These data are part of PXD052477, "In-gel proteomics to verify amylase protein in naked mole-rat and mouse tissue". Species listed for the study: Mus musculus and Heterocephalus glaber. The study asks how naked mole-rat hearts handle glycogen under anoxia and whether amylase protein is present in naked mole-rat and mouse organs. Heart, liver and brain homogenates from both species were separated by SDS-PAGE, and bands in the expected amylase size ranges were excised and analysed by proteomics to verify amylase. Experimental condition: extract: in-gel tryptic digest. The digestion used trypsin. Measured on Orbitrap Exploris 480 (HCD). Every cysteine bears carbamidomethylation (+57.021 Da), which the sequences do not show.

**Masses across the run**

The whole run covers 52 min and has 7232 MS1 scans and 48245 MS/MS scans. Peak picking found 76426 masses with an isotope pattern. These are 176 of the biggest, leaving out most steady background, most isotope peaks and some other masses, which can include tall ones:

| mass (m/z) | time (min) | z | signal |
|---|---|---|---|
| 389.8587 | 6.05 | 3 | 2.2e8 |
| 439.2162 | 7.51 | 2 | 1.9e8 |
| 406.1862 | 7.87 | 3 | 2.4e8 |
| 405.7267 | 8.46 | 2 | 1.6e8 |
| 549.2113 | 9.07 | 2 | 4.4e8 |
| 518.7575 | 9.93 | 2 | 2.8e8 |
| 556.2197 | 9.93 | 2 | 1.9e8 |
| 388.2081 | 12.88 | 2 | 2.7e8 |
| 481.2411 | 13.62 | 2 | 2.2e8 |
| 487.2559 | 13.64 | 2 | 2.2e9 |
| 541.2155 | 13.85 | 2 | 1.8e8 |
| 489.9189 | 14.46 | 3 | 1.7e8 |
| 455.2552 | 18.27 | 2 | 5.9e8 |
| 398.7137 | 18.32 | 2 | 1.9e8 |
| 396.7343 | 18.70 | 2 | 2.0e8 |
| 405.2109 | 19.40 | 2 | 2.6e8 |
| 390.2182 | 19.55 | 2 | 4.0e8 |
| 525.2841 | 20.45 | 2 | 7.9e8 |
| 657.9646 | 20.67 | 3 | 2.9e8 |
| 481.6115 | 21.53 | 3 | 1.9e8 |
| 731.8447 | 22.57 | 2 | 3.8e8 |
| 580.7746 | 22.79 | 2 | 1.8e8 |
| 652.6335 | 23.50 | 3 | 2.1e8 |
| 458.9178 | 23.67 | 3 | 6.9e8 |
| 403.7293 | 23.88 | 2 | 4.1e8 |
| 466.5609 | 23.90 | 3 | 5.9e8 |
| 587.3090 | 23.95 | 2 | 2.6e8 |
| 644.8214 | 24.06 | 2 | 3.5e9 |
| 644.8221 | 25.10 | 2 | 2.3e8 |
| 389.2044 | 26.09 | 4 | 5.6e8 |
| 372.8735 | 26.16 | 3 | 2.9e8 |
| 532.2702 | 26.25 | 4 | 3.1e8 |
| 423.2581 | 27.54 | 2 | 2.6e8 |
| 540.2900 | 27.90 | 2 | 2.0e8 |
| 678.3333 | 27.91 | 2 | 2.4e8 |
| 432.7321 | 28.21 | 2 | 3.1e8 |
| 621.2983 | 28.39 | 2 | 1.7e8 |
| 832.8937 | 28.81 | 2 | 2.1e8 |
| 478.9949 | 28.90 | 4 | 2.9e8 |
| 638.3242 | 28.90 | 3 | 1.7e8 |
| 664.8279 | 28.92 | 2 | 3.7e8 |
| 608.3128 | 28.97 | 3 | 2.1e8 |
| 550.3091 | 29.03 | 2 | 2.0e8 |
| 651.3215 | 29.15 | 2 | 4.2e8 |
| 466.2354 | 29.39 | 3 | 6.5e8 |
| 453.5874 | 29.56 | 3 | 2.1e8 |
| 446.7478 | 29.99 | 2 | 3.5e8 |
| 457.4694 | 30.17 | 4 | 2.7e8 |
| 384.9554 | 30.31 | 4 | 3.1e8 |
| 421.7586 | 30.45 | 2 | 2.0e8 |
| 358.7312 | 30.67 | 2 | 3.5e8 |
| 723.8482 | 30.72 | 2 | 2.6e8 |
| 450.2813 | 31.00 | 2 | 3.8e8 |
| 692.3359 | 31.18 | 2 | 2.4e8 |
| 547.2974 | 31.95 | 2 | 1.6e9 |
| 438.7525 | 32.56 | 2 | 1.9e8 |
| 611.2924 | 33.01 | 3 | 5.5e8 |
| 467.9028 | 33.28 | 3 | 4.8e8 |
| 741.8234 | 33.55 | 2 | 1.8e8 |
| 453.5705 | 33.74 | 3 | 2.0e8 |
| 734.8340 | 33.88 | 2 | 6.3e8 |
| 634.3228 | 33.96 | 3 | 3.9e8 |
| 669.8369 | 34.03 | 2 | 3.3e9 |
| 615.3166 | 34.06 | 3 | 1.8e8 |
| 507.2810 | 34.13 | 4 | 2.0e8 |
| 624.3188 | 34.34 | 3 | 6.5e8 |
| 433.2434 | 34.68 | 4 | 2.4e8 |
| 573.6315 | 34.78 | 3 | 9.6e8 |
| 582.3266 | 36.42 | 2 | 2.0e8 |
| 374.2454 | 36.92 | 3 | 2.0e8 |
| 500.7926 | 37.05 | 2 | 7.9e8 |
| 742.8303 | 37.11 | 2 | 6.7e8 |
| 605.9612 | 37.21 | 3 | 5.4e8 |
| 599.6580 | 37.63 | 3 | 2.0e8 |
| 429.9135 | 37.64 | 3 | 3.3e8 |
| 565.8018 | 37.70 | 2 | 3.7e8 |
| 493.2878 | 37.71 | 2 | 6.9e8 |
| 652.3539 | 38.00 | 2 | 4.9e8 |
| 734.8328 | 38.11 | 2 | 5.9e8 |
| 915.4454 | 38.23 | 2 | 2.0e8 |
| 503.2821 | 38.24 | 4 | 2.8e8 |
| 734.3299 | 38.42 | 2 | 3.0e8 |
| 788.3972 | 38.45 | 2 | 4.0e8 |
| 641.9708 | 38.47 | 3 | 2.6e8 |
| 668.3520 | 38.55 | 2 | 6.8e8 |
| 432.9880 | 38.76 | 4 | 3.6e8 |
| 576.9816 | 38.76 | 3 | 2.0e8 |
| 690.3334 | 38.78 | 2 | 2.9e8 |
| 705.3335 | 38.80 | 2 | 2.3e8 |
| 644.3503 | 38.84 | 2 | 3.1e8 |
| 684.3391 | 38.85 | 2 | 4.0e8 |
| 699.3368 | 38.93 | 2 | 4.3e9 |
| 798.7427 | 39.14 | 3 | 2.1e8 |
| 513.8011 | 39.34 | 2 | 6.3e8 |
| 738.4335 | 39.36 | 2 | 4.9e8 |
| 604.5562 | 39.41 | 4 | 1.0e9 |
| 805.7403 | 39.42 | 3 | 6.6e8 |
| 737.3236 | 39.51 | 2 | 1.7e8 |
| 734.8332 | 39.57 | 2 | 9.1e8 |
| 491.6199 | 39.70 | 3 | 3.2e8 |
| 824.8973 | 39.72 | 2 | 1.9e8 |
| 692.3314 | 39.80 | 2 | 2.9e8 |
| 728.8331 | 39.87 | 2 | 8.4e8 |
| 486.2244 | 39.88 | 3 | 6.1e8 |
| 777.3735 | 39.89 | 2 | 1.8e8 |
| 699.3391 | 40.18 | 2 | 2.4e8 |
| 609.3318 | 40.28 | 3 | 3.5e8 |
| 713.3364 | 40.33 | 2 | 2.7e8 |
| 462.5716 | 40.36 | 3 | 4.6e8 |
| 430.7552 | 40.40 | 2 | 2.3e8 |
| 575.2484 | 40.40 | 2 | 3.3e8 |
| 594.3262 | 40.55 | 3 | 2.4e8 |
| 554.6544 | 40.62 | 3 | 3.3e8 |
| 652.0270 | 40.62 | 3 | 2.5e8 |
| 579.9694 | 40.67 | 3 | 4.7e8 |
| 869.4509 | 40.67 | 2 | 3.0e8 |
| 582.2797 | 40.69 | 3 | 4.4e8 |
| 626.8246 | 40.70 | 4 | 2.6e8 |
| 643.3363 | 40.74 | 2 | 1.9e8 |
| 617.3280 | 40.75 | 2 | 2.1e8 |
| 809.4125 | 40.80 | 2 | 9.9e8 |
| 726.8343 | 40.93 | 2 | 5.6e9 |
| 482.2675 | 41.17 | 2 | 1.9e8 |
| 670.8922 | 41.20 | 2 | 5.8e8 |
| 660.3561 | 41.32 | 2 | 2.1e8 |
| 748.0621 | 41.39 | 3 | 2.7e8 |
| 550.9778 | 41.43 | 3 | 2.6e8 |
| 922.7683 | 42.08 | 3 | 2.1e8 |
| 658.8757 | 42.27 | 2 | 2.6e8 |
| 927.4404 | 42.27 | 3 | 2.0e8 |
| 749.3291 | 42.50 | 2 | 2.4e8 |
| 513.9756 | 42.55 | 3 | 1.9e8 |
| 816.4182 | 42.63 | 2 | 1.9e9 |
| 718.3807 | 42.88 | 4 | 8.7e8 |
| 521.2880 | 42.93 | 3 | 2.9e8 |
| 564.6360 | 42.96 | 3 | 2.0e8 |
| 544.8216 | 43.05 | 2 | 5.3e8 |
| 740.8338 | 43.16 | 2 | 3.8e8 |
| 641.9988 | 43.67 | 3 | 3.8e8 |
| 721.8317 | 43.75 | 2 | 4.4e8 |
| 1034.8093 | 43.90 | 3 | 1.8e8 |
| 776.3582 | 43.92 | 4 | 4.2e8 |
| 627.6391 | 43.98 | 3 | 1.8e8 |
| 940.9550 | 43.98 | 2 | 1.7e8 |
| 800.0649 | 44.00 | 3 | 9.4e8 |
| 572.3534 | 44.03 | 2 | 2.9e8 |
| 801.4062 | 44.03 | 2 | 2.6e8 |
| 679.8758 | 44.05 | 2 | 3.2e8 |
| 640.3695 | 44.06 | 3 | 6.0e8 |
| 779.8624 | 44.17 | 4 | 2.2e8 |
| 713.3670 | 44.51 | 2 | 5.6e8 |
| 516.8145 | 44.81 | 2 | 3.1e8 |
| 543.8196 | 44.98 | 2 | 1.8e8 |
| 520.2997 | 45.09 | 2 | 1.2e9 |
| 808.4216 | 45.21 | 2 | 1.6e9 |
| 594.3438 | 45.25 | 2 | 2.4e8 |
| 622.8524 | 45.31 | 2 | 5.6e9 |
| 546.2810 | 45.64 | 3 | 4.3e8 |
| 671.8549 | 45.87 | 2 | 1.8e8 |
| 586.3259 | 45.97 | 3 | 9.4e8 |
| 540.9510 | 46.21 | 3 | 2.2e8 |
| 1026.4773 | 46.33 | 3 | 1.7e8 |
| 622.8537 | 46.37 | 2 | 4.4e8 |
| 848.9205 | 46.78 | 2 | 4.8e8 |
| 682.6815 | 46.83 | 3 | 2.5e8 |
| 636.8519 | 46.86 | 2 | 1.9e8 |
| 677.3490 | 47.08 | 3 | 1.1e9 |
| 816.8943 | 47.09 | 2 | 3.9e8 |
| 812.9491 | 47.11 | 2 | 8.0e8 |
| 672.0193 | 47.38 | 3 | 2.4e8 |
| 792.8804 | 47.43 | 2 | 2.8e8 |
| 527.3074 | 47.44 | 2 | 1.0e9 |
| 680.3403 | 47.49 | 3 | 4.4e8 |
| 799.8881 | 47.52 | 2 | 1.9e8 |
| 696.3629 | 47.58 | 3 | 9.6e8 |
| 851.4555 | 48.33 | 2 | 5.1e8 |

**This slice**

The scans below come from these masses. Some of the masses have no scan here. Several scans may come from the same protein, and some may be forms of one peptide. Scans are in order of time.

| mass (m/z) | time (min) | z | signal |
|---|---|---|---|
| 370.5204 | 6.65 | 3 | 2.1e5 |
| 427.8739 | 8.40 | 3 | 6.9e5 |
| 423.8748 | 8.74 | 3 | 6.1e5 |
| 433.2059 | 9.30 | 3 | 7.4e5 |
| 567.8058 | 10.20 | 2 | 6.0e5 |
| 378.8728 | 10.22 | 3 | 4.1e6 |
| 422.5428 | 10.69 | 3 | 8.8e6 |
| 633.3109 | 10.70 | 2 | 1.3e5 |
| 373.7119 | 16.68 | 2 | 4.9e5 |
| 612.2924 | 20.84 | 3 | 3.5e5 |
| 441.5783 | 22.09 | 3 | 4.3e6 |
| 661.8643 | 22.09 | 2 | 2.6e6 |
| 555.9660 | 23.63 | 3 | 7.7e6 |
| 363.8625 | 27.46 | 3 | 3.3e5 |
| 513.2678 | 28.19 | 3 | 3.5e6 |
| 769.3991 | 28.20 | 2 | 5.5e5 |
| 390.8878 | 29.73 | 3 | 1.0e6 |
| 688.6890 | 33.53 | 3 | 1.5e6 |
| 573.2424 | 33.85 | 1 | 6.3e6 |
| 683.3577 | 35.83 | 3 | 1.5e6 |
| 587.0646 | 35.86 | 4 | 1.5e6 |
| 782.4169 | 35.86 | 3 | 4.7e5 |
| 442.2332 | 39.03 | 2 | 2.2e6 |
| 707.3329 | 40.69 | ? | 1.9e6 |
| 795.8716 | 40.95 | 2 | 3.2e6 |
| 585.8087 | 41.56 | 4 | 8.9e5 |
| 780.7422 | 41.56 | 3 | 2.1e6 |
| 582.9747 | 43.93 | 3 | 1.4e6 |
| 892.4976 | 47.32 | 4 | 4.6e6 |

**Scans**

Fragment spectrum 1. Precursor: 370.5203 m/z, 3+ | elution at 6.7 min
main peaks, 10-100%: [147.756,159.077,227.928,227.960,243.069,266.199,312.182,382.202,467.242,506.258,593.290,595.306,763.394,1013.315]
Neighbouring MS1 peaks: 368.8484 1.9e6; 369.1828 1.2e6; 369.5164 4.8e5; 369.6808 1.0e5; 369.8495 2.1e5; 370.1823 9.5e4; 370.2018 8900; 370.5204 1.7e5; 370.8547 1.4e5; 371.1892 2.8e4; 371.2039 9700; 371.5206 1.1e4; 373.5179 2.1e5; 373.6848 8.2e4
Ion assignments: y4 (506.258) | y5 +S (593.290) | y7 +GL (763.394) | y7^2+ (382.202) | b2 +TG (159.077) | y9-18^2+ (467.242)
ID: TGSTGLSGHHR [99%]
From: Spastin (Spast, A0AAX6NXS2, Heterocephalus glaber)

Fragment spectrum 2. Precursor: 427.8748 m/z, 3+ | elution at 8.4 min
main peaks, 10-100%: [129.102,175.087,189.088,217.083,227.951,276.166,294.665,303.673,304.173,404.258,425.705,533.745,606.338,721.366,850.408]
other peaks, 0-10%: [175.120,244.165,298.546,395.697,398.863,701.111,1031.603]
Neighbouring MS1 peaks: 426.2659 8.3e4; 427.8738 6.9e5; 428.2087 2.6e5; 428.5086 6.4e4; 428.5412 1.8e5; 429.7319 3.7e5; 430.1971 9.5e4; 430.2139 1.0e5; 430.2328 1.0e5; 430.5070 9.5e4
Ion assignments: y1 +R (175.120) | y2 +T (276.166) | y3 +K (404.258) | y4 +W[Oxidation] (606.338) | y4^2+ (303.673) | y5 +D (721.366) | y6 +E (850.408) | y6^2+ (425.705) | y8^2+ +SE (533.745) | y9^3+ +K (398.863) | y4-18^2+ (294.665)
ID: SKSEEDW[Oxidation]KTR [90%]
From: Oxysterol-binding protein-related protein 1 (Osbpl1a, Q91XL9, Mus musculus)

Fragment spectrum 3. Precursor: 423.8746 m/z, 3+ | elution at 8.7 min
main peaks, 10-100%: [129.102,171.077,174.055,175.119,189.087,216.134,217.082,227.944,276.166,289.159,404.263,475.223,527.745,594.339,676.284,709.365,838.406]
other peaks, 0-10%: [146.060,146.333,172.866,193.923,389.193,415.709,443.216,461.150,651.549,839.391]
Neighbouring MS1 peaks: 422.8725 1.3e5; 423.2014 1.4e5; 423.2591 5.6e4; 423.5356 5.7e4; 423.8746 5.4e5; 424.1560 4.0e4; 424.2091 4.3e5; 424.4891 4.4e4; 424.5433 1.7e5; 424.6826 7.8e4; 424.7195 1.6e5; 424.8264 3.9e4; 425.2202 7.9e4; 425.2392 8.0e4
Compared with scan 2, this peptide measures about 12.00 Da lighter. The peaks in common include scan 2's y1, y2 and y3. Shifted by that mass, divided by the ion's charge: that scan's y4 to 594.339, y5 to 709.365, y6 to 838.406, y8^2+ to 527.745.
Ion assignments: y1 +R (175.119) | y2 +T (276.166) | y3 +K (404.263) | y4 +W[Trp->Kynurenin] (594.339) | y5 +D (709.365) | y6 +E (838.406) | y8^2+ +SE (527.745) | b2 +SK (216.134) | b6 (676.284) | y4-17^2+ (289.159) | y7-18^2+ (475.223) | internal-SE-28 (189.087) | internal-SE (217.082) | internal-SEED (461.150)
ID: SKSEEDW[Trp->Kynurenin]KTR [90%]
From: Oxysterol-binding protein-related protein 1 (Osbpl1a, Q91XL9, Mus musculus)

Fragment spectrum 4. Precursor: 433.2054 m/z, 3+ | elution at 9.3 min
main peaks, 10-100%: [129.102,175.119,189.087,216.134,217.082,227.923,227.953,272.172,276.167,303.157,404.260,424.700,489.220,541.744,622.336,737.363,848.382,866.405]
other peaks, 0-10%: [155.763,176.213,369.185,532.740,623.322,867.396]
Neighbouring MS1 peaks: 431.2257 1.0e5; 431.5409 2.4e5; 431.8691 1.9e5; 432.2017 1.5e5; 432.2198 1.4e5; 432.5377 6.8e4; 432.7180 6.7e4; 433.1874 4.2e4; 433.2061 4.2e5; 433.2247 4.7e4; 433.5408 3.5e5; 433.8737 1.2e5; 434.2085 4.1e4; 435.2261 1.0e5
Relative to scan 2, this peptide measures about 15.99 Da heavier. Recurring here: that scan's y1, y2 and y3. Shifted by that mass, divided by the ion's charge: that scan's y4 to 622.336, y5 to 737.363, y6 to 866.405, y8^2+ to 541.744.
Ion assignments: y1 +R (175.119) | y2 +T (276.167) | y3 +K (404.260) | y4 +W[Dioxidation] (622.336) | y5 +D (737.363) | y5^2+ (369.185) | y6 +E (866.405) | y8^2+ +SE (541.744) | b2 +SK (216.134) | y4-17^2+ (303.157) | y6-18 (848.382) | y6-18^2+ (424.700) | y7-18^2+ (489.220) | y8-18^2+ (532.740) | internal-SE-28 (189.087) | internal-SE (217.082)
ID: SKSEEDW[Dioxidation]KTR [90%]
From: Oxysterol-binding protein-related protein 1 (Osbpl1a, Q91XL9, Mus musculus)

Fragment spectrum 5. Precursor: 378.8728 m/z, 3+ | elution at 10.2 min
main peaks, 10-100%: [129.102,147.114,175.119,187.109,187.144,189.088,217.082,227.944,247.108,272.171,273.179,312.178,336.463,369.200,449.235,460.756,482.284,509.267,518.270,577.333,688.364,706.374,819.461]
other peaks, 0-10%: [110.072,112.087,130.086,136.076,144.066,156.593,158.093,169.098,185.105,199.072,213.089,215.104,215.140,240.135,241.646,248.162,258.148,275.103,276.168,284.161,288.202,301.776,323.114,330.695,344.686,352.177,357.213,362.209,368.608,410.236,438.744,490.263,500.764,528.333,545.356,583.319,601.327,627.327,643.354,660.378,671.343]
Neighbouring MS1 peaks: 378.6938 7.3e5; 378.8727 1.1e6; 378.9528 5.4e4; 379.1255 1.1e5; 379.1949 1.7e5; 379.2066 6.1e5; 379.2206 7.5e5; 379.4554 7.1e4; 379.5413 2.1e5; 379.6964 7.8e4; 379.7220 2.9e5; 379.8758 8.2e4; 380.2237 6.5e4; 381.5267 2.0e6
Ion assignments: y1 +K (147.114) | y2 +T (248.162) | y3 +N (362.209) | y4 +S (449.235) | y5 +K (577.333) | y6 +E (706.374) | y7 +L (819.461) | y7^2+ (410.236) | y8^2+ +T (460.756) | y9^2+ +D (518.270) | b2 +VD (215.104) | y1-18 (129.102) | y1-17 (130.086) | y6-18 (688.364) | y6-18^2+ (344.686) | y9-18^2+ (509.267) | a2 (187.109)
ID: VDTLEKSNTK [99%]
From: Protein RUFY3 isoform 3 (RUFY3, A0A0P6J492, Heterocephalus glaber)

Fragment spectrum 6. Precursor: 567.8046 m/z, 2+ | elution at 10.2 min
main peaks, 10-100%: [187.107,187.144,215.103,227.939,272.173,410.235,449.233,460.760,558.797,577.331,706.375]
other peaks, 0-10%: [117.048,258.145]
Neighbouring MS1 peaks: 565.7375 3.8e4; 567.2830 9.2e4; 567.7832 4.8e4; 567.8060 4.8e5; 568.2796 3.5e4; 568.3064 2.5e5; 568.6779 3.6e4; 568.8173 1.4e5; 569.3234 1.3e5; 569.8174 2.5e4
Same neutral mass as scan 5, at another charge and at about the same time. Shared peaks include that scan's b2, y4, y5, y6, y7^2+ and y8^2+.
Ion assignments: y4 (449.233) | y5 +K (577.331) | y6 +E (706.375) | y7^2+ +L (410.235) | y8^2+ +T (460.760) | b2 +VD (215.103) | a2 (187.107) | prec-18^2+ (558.797) | internal-EK (258.145)
ID: VDTLEKSNTK [99%]
From: Protein RUFY3 isoform 3 (RUFY3, A0A0P6J492, Heterocephalus glaber)

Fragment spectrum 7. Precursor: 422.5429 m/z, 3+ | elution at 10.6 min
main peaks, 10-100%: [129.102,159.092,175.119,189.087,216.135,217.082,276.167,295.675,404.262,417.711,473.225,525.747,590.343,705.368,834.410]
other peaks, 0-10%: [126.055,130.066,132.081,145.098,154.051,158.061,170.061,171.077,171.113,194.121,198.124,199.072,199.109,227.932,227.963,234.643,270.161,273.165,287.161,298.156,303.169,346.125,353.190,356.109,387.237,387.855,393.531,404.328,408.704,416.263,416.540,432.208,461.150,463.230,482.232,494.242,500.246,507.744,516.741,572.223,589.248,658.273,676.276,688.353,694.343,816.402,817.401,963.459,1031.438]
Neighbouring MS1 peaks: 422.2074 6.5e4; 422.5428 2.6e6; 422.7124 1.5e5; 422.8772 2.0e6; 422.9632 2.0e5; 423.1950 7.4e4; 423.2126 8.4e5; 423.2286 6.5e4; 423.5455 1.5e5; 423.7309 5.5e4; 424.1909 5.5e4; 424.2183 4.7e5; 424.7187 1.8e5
Against scan 3, this peptide measures about 4.00 Da lighter. The peaks in common include that scan's b2, b6, y1, y2 and y3. Moved by the same mass, divided by the ion's charge: that scan's y4 to 590.343, y5 to 705.368, y6 to 834.410, y8^2+ to 525.747.
Ion assignments: y1 +R (175.119) | y2 +T (276.167) | y3 +K (404.262) | y4 +W (590.343) | y4^2+ (295.675) | y5 +D (705.368) | y5^2+ (353.190) | y6 +E (834.410) | y6^2+ (417.711) | y7 +E (963.459) | y7^2+ (482.232) | y8^2+ +S (525.747) | y9^3+ +K (393.531) | b2 +SK (216.135) | b3 +S (303.169) | b4 +E (432.208) | b6 +ED (676.276) | y3-17 (387.237) | y3-17^2+ (194.121) | y4-17^2+ (287.161) | y6-18 (816.402) | y6-18^2+ (408.704) | y7-18^2+ (473.225) | y8-18^2+ (516.741) | b2-18 (198.124) | b2-17 (199.109) | b6-18 (658.273) | prec-18^3+ (416.540) | internal-SE-28 (189.087) | internal-SE-18 (199.072) | internal-SE (217.082) | internal-SEE (346.125) | internal-SEED (461.150) | imm. W (159.092) | y6-18 isotope (817.401)
ID: SKSEEDWKTR [99%]
From: Oxysterol-binding protein-related protein 1 (Osbpl1a, Q91XL9, Mus musculus)

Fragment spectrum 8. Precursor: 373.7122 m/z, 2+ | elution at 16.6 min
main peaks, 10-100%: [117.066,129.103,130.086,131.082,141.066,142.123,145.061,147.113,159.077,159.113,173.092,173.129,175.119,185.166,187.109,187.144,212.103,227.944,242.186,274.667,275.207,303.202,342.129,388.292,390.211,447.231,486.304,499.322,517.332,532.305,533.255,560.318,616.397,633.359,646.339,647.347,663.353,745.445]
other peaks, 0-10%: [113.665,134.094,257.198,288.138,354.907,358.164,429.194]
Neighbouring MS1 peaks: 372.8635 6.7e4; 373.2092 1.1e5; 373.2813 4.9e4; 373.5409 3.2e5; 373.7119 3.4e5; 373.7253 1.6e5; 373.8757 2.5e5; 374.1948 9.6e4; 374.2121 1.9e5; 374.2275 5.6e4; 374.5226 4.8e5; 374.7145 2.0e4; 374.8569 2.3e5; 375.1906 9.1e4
Ion assignments: y1 +R (175.119) | y4 +GAS (390.211) | y5 +G (447.231) | y6 +L (560.318) | y7 +S (647.347) | b2 +VS (187.109) | a2 (159.113)
ID: VSLGGASR [98%]
From: Ubiquitin-protein ligase E3C (UBE3C, A0A0P6JXM2, Heterocephalus glaber)

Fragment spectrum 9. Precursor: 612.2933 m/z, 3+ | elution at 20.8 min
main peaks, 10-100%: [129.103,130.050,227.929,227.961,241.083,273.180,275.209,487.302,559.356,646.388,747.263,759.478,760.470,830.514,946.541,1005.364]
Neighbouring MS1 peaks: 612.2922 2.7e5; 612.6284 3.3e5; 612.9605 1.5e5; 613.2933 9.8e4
Ion assignments: y2 +KK (275.209) | y5 +NGI (559.356) | y6 +S (646.388) | y7 +L (759.478) | y8 +A (830.514) | b1 +[Acetyl]-S (130.050) | b10 (1005.364) | y1-18 (129.103) | b2-18 (241.083)
ID: [Acetyl]-SEGKDCGGGDALSNGIKK [90%]
From: Oxysterol-binding protein-related protein 1 (Osbpl1a, Q91XL9, Mus musculus)

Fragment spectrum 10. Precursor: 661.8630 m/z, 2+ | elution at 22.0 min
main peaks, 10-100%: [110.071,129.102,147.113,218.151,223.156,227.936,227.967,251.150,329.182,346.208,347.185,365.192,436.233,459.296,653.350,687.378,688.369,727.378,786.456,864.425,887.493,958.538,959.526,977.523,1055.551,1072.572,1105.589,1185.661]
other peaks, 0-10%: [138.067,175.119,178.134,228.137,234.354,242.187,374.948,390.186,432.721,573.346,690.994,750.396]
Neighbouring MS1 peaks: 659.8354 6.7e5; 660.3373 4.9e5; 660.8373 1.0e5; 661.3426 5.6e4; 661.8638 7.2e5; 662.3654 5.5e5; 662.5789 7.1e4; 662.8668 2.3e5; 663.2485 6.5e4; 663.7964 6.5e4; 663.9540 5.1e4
Ion assignments: y1 +K (147.113) | y2 +A (218.151) | y3 +Q (346.208) | y4 +L (459.296) | y5 +N (573.346) | y6 +N (687.378) | y7 +V (786.456) | y8 +T (887.493) | y9 +A (958.538) | y10 +N (1072.572) | y11 +L (1185.661) | b2 +HL (251.150) | b3 +N (365.192) | b4 +A (436.233) | b7 +TVN (750.396) | b8 +N (864.425) | b8^2+ (432.721) | b9 +L (977.523) | b10 +Q (1105.589) | y1-18 (129.102) | y3-17 (329.182) | y10-17 (1055.551) | b3-18 (347.185) | a2 (223.156) | prec-17^2+ (653.350) | internal-LN (228.137) | imm. H (110.071)
ID: HLNATVNNLQAK [99%]
From: Protein RUFY3 isoform 3 (RUFY3, A0A0P6J492, Heterocephalus glaber)

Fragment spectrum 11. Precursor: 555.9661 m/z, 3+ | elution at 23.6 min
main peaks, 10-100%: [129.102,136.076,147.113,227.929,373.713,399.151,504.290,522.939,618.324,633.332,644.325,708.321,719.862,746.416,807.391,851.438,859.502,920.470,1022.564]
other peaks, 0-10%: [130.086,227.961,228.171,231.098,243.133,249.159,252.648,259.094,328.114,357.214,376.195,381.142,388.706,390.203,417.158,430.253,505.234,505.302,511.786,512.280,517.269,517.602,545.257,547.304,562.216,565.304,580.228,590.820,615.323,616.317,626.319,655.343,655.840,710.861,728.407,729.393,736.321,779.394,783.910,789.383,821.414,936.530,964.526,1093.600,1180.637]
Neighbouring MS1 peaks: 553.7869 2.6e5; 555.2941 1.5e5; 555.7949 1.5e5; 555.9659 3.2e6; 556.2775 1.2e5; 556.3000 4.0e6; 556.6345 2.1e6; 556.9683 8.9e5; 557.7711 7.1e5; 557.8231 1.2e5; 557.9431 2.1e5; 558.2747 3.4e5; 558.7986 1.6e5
Ion assignments: y1 +K (147.113) | y4 +SNR (504.290) | y4^2+ (252.648) | y5 +E (633.332) | y6 +L (746.416) | y6^2+ (373.713) | y7 +I (859.502) | y7^2+ (430.253) | y8 +Y (1022.564) | y8^2+ (511.786) | y9 +A (1093.600) | y9^2+ (547.304) | y10 +S (1180.637) | y10^2+ (590.820) | y11^2+ +E (655.343) | y12^2+ +E (719.862) | y13^2+ +K (783.910) | y13^3+ (522.939) | b2 +VK (228.171) | b3 +E (357.214) | b6 +ESA (644.325) | b7 +Y (807.391) | b8 +I (920.470) | y1-18 (129.102) | y1-17 (130.086) | y5-18 (615.323) | y6-18 (728.407) | y6-17 (729.393) | y12-18^2+ (710.861) | b6-18 (626.319) | b7-18 (789.383) | a7 (779.394) | internal-EE-28 (231.098) | internal-LE (243.133) | internal-EE (259.094) | imm. Y (136.076) | y11^2+ isotope (655.840)
ID: VKEESAYILESNRK [99%]
From: Protein RUFY3 isoform 3 (RUFY3, A0A0P6J492, Heterocephalus glaber)

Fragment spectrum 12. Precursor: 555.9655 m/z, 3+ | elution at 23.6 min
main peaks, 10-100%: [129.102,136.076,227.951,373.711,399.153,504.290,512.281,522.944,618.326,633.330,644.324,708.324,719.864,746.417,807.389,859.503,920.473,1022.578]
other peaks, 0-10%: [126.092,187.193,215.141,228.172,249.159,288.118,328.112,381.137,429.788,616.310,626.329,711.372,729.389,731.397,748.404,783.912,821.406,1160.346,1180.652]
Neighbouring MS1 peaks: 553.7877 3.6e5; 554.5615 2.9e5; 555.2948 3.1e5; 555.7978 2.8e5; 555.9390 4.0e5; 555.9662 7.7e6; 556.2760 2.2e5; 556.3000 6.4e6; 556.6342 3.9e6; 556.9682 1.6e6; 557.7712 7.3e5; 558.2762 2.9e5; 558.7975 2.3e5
Same precursor as scan 11 and at about the same time. Shared peaks include scan 11's y4, y5, y6, y6^2+, y7, y12^2+, y13^2+ and y13^3+.
Ion assignments: y4 (504.290) | y5 +E (633.330) | y6 +L (746.417) | y6^2+ (373.711) | y7 +I (859.503) | y12^2+ (719.864) | y13^2+ +K (783.912) | y13^3+ (522.944) | b2 +VK (228.172) | b6 (644.324) | b7 +Y (807.389) | b8 +I (920.473) | y1-18 (129.102) | y5-17 (616.310) | y6-17 (729.389) | internal-ESA (288.118) | imm. Y (136.076)
ID: VKEESAYILESNRK [99%]
From: Protein RUFY3 isoform 3 (RUFY3, A0A0P6J492, Heterocephalus glaber)

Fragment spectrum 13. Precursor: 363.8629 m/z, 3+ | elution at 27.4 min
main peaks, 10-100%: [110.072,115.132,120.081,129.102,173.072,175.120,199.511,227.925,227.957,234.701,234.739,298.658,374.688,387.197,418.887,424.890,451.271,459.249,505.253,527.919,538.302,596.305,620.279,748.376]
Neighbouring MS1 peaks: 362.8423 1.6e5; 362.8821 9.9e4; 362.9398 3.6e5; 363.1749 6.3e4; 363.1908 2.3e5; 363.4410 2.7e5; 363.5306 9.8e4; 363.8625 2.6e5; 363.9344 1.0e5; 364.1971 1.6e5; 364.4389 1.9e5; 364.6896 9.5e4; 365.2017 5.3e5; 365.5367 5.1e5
Ion assignments: -
ID: none found

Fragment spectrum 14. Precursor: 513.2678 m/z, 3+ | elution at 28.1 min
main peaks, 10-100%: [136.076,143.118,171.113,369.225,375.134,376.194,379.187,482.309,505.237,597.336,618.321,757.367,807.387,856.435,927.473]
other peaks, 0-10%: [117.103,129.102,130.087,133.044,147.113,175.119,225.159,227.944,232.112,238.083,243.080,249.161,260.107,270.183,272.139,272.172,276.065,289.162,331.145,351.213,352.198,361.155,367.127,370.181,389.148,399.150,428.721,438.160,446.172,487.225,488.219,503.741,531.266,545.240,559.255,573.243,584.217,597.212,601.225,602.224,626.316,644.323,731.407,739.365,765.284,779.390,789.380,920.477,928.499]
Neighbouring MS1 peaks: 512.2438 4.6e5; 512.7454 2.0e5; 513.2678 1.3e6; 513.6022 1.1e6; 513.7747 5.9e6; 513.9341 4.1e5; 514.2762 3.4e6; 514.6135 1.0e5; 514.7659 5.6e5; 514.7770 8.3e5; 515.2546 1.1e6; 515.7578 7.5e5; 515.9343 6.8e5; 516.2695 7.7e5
Compared with scan 12, the neutral mass is about 128.09 Da lighter. Recurring here: scan 12's b6, b7 and b8. Shifted by that mass: scan 12's y4 to 376.194 (y3 here), y5 to 505.237 (y4 here), y6 to 618.321 (y5 here), y7 to 731.407 (y6 here).
Ion assignments: y1 +R (175.119) | y2 +N (289.162) | y3 +S (376.194) | y4 +E (505.237) | y5 +L (618.321) | y6 +I (731.407) | b6 (644.323) | b7 +Y (807.387) | b8 +I (920.477) | y2-17 (272.139) | y4-18 (487.225) | b6-18 (626.316) | b7-18 (789.380) | a7 (779.390) | imm. Y (136.076)
ID: VKEESAYILESNR [99%]
From: Protein RUFY3 isoform 3 (RUFY3, A0A0P6J492, Heterocephalus glaber)

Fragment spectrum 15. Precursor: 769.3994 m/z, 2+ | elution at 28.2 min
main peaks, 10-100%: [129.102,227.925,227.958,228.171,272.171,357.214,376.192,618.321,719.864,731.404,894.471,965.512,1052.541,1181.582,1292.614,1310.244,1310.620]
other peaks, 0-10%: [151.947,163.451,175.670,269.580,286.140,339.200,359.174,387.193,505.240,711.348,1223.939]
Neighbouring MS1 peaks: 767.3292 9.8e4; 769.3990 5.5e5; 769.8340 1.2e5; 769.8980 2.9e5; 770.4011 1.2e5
The same neutral mass as scan 14, in a different charge state and at about the same time. Shared peaks include that scan's y3, y4, y5 and y6.
Ion assignments: y3 +SNR (376.192) | y4 +E (505.240) | y5 +L (618.321) | y6 +I (731.404) | y7 +Y (894.471) | y8 +A (965.512) | y9 +S (1052.541) | y10 +E (1181.582) | y11 +E (1310.620) | y12^2+ +K (719.864) | b2 +VK (228.171) | b3 +E (357.214) | y11-18 (1292.614) | y12-17^2+ (711.348) | b3-18 (339.200)
ID: VKEESAYILESNR [99%]
From: Protein RUFY3 isoform 3 (RUFY3, A0A0P6J492, Heterocephalus glaber)

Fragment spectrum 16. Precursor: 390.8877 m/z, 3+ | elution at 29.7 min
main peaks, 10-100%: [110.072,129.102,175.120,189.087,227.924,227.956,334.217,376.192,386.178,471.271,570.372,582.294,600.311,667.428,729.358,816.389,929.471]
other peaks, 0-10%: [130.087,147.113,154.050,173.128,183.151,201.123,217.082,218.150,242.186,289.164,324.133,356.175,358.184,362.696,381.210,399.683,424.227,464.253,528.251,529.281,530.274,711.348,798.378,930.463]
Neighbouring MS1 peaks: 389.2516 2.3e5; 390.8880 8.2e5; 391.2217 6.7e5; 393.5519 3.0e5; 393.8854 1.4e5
Ion assignments: y1 +R (175.120) | y3 +GG (289.164) | y4 +S[Dehydrated] (358.184) | y5 +L (471.271) | y6 +E (600.311) | y7 +E (729.358) | y8 +S (816.389) | y9 +L (929.471) | y10^2+ +K (529.281) | b2 +LK (242.186) | y6-18 (582.294) | y7-18 (711.348) | y7-18^2+ (356.175) | y8-18 (798.378)
ID: LKLSEELS[Dehydrated]GGR [65%]; or LKLSEE[Dehydrated]LSGGR [5%]
The fragments leave the site open.
From: Actin-related protein 3 (Actr3, Q99JY9, Mus musculus), if the peptide is right

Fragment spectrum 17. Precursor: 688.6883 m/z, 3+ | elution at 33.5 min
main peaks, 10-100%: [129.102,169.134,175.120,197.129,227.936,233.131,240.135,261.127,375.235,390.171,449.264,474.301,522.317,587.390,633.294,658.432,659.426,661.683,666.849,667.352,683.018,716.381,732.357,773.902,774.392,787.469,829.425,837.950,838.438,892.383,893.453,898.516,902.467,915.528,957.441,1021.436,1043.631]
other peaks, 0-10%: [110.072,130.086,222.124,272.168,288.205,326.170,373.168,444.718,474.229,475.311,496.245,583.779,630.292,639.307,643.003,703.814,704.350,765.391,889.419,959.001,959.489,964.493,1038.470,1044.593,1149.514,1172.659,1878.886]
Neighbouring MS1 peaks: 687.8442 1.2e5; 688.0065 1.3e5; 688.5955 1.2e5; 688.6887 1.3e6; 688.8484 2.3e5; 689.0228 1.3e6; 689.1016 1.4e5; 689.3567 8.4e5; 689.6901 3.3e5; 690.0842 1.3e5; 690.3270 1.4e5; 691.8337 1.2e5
Ion assignments: y1 +R (175.120) | y2 +L (288.205) | y3 +S (375.235) | y4 +V (474.301) | y5 +L (587.390) | y6 +A (658.432) | y7 +E (787.469) | y8 +Q (915.528) | y9 +K (1043.631) | y9^2+ (522.317) | y10 +E (1172.659) | y11^2+ +C (666.849) | y12^2+ +V (716.381) | y13^2+ +D (773.902) | y14^2+ +K (837.950) | y15^2+ +E (902.467) | y16^2+ +L (959.001) | b2 +M[Oxidation]L (261.127) | b3 +E (390.171) | b5 +KD (633.294) | b6 +V (732.357) | b7 +C (892.383) | b8 +E (1021.436) | b9 +K (1149.514) | b10^2+ +Q (639.307) | b11^2+ +E (703.814) | y8-17 (898.516) | y8-18^2+ (449.264) | y13-17^2+ (765.391) | y14-17^2+ (829.425) | y15-18^2+ (893.453) | b2-64 (197.129) | b3-64 (326.170) | b8-64 (957.441) | b10-18^2+ (630.292) | a2 (233.131) | prec-64^3+ (667.352) | prec-17^3+ (683.018)
ID: M[Oxidation]LEKDVCEKQEALVSLR [99%]
From: Protein RUFY3 isoform 3 (RUFY3, A0A0P6J492, Heterocephalus glaber)

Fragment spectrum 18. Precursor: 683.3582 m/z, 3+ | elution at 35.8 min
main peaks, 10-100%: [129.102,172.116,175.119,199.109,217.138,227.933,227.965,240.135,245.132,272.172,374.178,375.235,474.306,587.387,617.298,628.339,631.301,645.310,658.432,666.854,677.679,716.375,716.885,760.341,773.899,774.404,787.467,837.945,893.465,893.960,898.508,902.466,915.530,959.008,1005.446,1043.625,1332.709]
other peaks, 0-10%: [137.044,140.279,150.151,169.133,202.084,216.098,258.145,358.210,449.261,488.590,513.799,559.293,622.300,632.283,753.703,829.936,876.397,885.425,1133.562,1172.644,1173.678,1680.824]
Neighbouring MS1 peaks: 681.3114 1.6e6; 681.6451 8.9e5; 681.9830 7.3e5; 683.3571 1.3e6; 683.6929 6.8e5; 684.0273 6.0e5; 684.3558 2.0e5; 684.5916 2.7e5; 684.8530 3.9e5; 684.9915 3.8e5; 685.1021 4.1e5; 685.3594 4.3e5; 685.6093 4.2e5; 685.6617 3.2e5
Against scan 17, the neutral mass is about 15.99 Da lighter. Shared peaks include scan 17's y8, y9, y10, y11^2+, y13^2+, y14^2+, y15^2+ and y16^2+. Shifted by that mass: scan 17's b2 to 245.132, b3 to 374.178, b5 to 617.298, b6 to 716.375, b7 to 876.397.
Ion assignments: y1 +R (175.119) | y3 +SL (375.235) | y4 +V (474.306) | y5 +L (587.387) | y6 +A (658.432) | y7 +E (787.467) | y8 +Q (915.530) | y9 +K (1043.625) | y10 +E (1172.644) | y11 +C (1332.709) | y11^2+ (666.854) | y13^2+ +DV (773.899) | y14^2+ +K (837.945) | y15^2+ +E (902.466) | y16^2+ +L (959.008) | b2 +ML (245.132) | b3 +E (374.178) | b5 +KD (617.298) | b6 +V (716.375) | b7 +C (876.397) | b8 +E (1005.446) | b10^2+ +KQ (631.301) | y3-17 (358.210) | y8-17 (898.508) | y8-18^2+ (449.261) | y9-17^2+ (513.799) | y15-18^2+ (893.465) | y15-17^2+ (893.960) | b10-18^2+ (622.300) | a2 (217.138) | prec-17^3+ (677.679) | internal-EK-18 (240.135) | internal-EK (258.145) | y13^2+ isotope (774.404)
ID: MLEKDVCEKQEALVSLR [99%]
From: Protein RUFY3 isoform 3 (RUFY3, A0A0P6J492, Heterocephalus glaber)

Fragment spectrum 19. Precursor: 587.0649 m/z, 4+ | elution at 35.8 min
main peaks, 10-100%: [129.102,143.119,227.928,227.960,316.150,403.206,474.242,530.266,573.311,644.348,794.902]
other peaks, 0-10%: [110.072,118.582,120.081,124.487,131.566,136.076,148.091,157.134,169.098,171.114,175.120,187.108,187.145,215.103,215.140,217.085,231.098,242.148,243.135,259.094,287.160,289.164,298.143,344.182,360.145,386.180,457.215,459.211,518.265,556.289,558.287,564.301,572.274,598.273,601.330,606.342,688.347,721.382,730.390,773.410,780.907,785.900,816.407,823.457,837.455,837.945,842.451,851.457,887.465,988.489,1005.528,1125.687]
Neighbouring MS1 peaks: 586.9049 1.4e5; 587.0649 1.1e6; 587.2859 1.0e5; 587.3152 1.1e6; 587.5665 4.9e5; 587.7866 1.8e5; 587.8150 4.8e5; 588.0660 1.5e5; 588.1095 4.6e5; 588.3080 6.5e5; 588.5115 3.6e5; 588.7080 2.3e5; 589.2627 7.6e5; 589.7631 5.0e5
Ion assignments: y1 +R (175.120) | y2 +N (289.164) | y3 +N (403.206) | y4 +A (474.242) | y5 +V (573.311) | y5^2+ (287.160) | y6 +A (644.348) | b2 +VD (215.103) | b3 +T (316.150) | b5 +LE (558.287) | b7 +KS (773.410) | b8 +N (887.465) | b9 +T (988.489) | b13^2+ (730.390) | b14^2+ +E (794.902) | b14^3+ (530.266) | b15^2+ +L (851.457) | y3-17 (386.180) | y4-17 (457.215) | y5-17 (556.289) | b3-18 (298.143) | b11-18^2+ (606.342) | b13-18^2+ (721.382) | b14-18^2+ (785.900) | b15-18^2+ (842.451) | a2 (187.108) | internal-AV-28 (143.119) | internal-AV (171.114) | internal-TL-28 (187.145) | internal-TL (215.140) | internal-TE (231.098) | internal-LE (243.135) | internal-EE (259.094) | internal-TLE (344.182) | internal-DTLE (459.211)
ID: VDTLEKSNTKLTEELAVANNR [99%]
From: Protein RUFY3 isoform 3 (RUFY3, A0A0P6J492, Heterocephalus glaber)

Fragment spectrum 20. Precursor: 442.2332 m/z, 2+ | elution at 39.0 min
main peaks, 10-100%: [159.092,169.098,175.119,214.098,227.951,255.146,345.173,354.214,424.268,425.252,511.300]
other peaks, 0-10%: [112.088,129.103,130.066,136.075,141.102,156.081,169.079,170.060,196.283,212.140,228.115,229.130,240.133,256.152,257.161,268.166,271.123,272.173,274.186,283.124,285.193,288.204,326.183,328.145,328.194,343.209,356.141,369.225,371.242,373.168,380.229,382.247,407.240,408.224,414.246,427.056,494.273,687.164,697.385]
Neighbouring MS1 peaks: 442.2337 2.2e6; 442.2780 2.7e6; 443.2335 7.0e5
Ion assignments: y1 +R (175.119) | y2 +P (272.173) | y3 +A (343.209) | y4 +A (414.246) | y5 +P (511.300) | y5^2+ (256.152) | y6 +W (697.385) | b2 +WW (373.168) | y2-17 (255.146) | y3-17 (326.183) | y5-17 (494.273) | a2 (345.173) | internal-PA-28 (141.102) | internal-PA (169.098) | internal-PAA (240.133) | imm. R-17 (112.088) | imm. W (159.092)
ID: WWPAAPR [99%]
From: Voltage-dependent calcium channel gamma-8 subunit (Cacng8, A0AAX6RZ17, Heterocephalus glaber)

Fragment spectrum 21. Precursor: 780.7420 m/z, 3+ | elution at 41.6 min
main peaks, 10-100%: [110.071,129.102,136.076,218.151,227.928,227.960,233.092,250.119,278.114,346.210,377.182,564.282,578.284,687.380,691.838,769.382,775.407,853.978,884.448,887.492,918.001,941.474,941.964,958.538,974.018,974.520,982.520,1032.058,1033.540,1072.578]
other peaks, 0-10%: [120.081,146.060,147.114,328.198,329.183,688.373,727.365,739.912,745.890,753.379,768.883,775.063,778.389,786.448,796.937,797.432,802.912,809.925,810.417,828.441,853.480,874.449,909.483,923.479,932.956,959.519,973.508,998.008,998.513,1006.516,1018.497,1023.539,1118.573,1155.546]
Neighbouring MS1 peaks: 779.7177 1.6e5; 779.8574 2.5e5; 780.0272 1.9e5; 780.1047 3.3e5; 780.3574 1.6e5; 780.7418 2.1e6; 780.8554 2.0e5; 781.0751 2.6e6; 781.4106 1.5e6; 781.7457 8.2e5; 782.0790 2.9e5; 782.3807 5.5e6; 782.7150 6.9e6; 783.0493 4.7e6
Against scan 10, this peptide measures about 1017.49 Da heavier. Shared peaks include scan 10's y1, y2, y3, y6, y7, y8, y9 and y10. Moved by the same mass, divided by the ion's charge: that scan's b8^2+ to 941.474 (b16^2+ here).
Ion assignments: y1 +K (147.114) | y2 +A (218.151) | y3 +Q (346.210) | y6 +NNL (687.380) | y7 +V (786.448) | y8 +T (887.492) | y9 +A (958.538) | y10 +N (1072.578) | y13^2+ +RHL (739.912) | y14^2+ +N (796.937) | y15^2+ +L (853.480) | y16^2+ +E (918.001) | y17^2+ +E (982.520) | y18^2+ +V (1032.058) | y18^3+ (688.373) | b2 +NY (278.114) | b3 +V (377.182) | b8 (1018.497) | b9 +H (1155.546) | b9^2+ (578.284) | b11^2+ +LN (691.838) | b12^2+ +A (727.365) | b15^2+ +TVN (884.448) | b16^2+ +N (941.474) | b17^2+ +L (998.008) | y1-18 (129.102) | y3-18 (328.198) | y3-17 (329.183) | y16-17^2+ (909.483) | y17-18^2+ (973.508) | y17-17^2+ (974.018) | y18-17^2+ (1023.539) | b13-18^2+ (768.883) | b13-17^2+ (769.382) | b16-17^2+ (932.956) | a2 (250.119) | prec-17^3+ (775.063) | imm. H (110.071) | imm. Y (136.076) | y14^2+ isotope (797.432) | y15^2+ isotope (853.978) | y17-17^2+ isotope (974.520) | b17^2+ isotope (998.513)
ID: NYVEELNRHLNATVNNLQAK [99%]
From: Protein RUFY3 isoform 3 (RUFY3, A0A0P6J492, Heterocephalus glaber)

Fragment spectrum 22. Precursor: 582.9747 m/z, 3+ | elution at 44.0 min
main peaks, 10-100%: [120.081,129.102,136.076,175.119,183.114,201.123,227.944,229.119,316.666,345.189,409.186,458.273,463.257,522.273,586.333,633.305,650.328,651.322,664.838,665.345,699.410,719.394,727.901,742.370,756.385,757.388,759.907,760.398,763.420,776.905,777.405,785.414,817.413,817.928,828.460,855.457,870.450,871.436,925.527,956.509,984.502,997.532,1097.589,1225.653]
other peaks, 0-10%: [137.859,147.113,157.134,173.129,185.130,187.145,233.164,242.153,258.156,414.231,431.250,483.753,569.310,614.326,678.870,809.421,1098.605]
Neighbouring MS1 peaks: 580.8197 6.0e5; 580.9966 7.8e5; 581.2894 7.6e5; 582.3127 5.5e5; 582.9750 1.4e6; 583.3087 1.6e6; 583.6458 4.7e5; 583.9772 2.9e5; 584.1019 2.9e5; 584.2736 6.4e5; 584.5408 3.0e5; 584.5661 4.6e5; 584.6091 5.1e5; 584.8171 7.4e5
Ion assignments: y1 +R (175.119) | y3 +SM[Oxidation] (409.186) | y4 +I (522.273) | y5 +Q (650.328) | y6 +L (763.420) | y12^2+ (759.907) | y13^2+ +D (817.413) | b2 +LD (229.119) | b6 (742.370) | b7 +L (855.457) | b8 +E (984.502) | b9 +L (1097.589) | b10 +Q (1225.653) | y2-64 (258.156) | y3-64 (345.189) | y4-64 (458.273) | y5-64 (586.333) | y5-17 (633.305) | y5-18^2+ (316.666) | y7-64 (828.460) | y12-64^2+ (727.901) | y13-64^2+ (785.414) | b8-18^2+ (483.753) | a2 (201.123) | a8 (956.509)
ID: LDVERELELQISM[Oxidation]R [99%]
From: Protein RUFY3 isoform 3 (RUFY3, A0A0P6J492, Heterocephalus glaber)

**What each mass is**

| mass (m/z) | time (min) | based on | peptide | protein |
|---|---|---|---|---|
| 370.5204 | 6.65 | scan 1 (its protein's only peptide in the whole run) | TGSTGLSGHHR | Spast (rests on one peptide) |
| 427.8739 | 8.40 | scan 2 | SKSEEDW[Oxidation]KTR | Osbpl1a |
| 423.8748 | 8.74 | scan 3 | SKSEEDW[Trp->Kynurenin]KTR | Osbpl1a |
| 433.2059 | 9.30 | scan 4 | SKSEEDW[Dioxidation]KTR | Osbpl1a |
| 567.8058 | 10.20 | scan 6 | VDTLEKSNTK | RUFY3 |
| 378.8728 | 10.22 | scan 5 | VDTLEKSNTK | RUFY3 |
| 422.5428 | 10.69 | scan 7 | SKSEEDWKTR | Osbpl1a |
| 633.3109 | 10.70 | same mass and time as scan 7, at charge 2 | SKSEEDWKTR | Osbpl1a |
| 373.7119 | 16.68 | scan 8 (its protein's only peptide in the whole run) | VSLGGASR | UBE3C (rests on one peptide) |
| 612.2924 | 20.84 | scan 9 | [Acetyl]-SEGKDCGGGDALSNGIKK | Osbpl1a |
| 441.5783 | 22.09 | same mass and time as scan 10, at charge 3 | HLNATVNNLQAK | RUFY3 |
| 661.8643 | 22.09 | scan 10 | HLNATVNNLQAK | RUFY3 |
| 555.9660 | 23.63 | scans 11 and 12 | VKEESAYILESNRK | RUFY3 |
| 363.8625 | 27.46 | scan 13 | not assigned | - |
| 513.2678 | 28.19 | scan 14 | VKEESAYILESNR | RUFY3 |
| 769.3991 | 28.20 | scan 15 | VKEESAYILESNR | RUFY3 |
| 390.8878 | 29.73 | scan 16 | LKLSEELS[Dehydrated]GGR (uncertain) | Actr3, if the peptide is right |
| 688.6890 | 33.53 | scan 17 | M[Oxidation]LEKDVCEKQEALVSLR | RUFY3 |
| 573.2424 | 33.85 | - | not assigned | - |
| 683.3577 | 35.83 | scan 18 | MLEKDVCEKQEALVSLR | RUFY3 |
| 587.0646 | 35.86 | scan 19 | VDTLEKSNTKLTEELAVANNR | RUFY3 |
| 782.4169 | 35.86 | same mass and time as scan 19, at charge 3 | VDTLEKSNTKLTEELAVANNR | RUFY3 |
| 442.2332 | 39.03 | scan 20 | WWPAAPR | Cacng8 |
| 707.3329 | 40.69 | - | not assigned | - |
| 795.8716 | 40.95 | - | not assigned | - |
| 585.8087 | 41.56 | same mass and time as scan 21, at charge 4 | NYVEELNRHLNATVNNLQAK | RUFY3 |
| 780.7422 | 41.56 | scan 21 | NYVEELNRHLNATVNNLQAK | RUFY3 |
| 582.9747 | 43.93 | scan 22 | LDVERELELQISM[Oxidation]R | RUFY3 |
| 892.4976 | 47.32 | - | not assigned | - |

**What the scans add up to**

- Scans 2, 3, 4, 7 and 9: 2 peptides of Oxysterol-binding protein-related protein 1 (Osbpl1a, Q91XL9, Mus musculus). These scans cover residues 515-532 and 908-917 of its 950 residues.
- Scans 5, 6, 10, 11, 12, 14, 15, 17, 18, 19, 21 and 22: 8 peptides of Protein RUFY3 isoform 3 (RUFY3, A0A0P6J492, Heterocephalus glaber). These scans cover residues 265-305, 316-329, 357-370 and 379-395 of its 469 residues.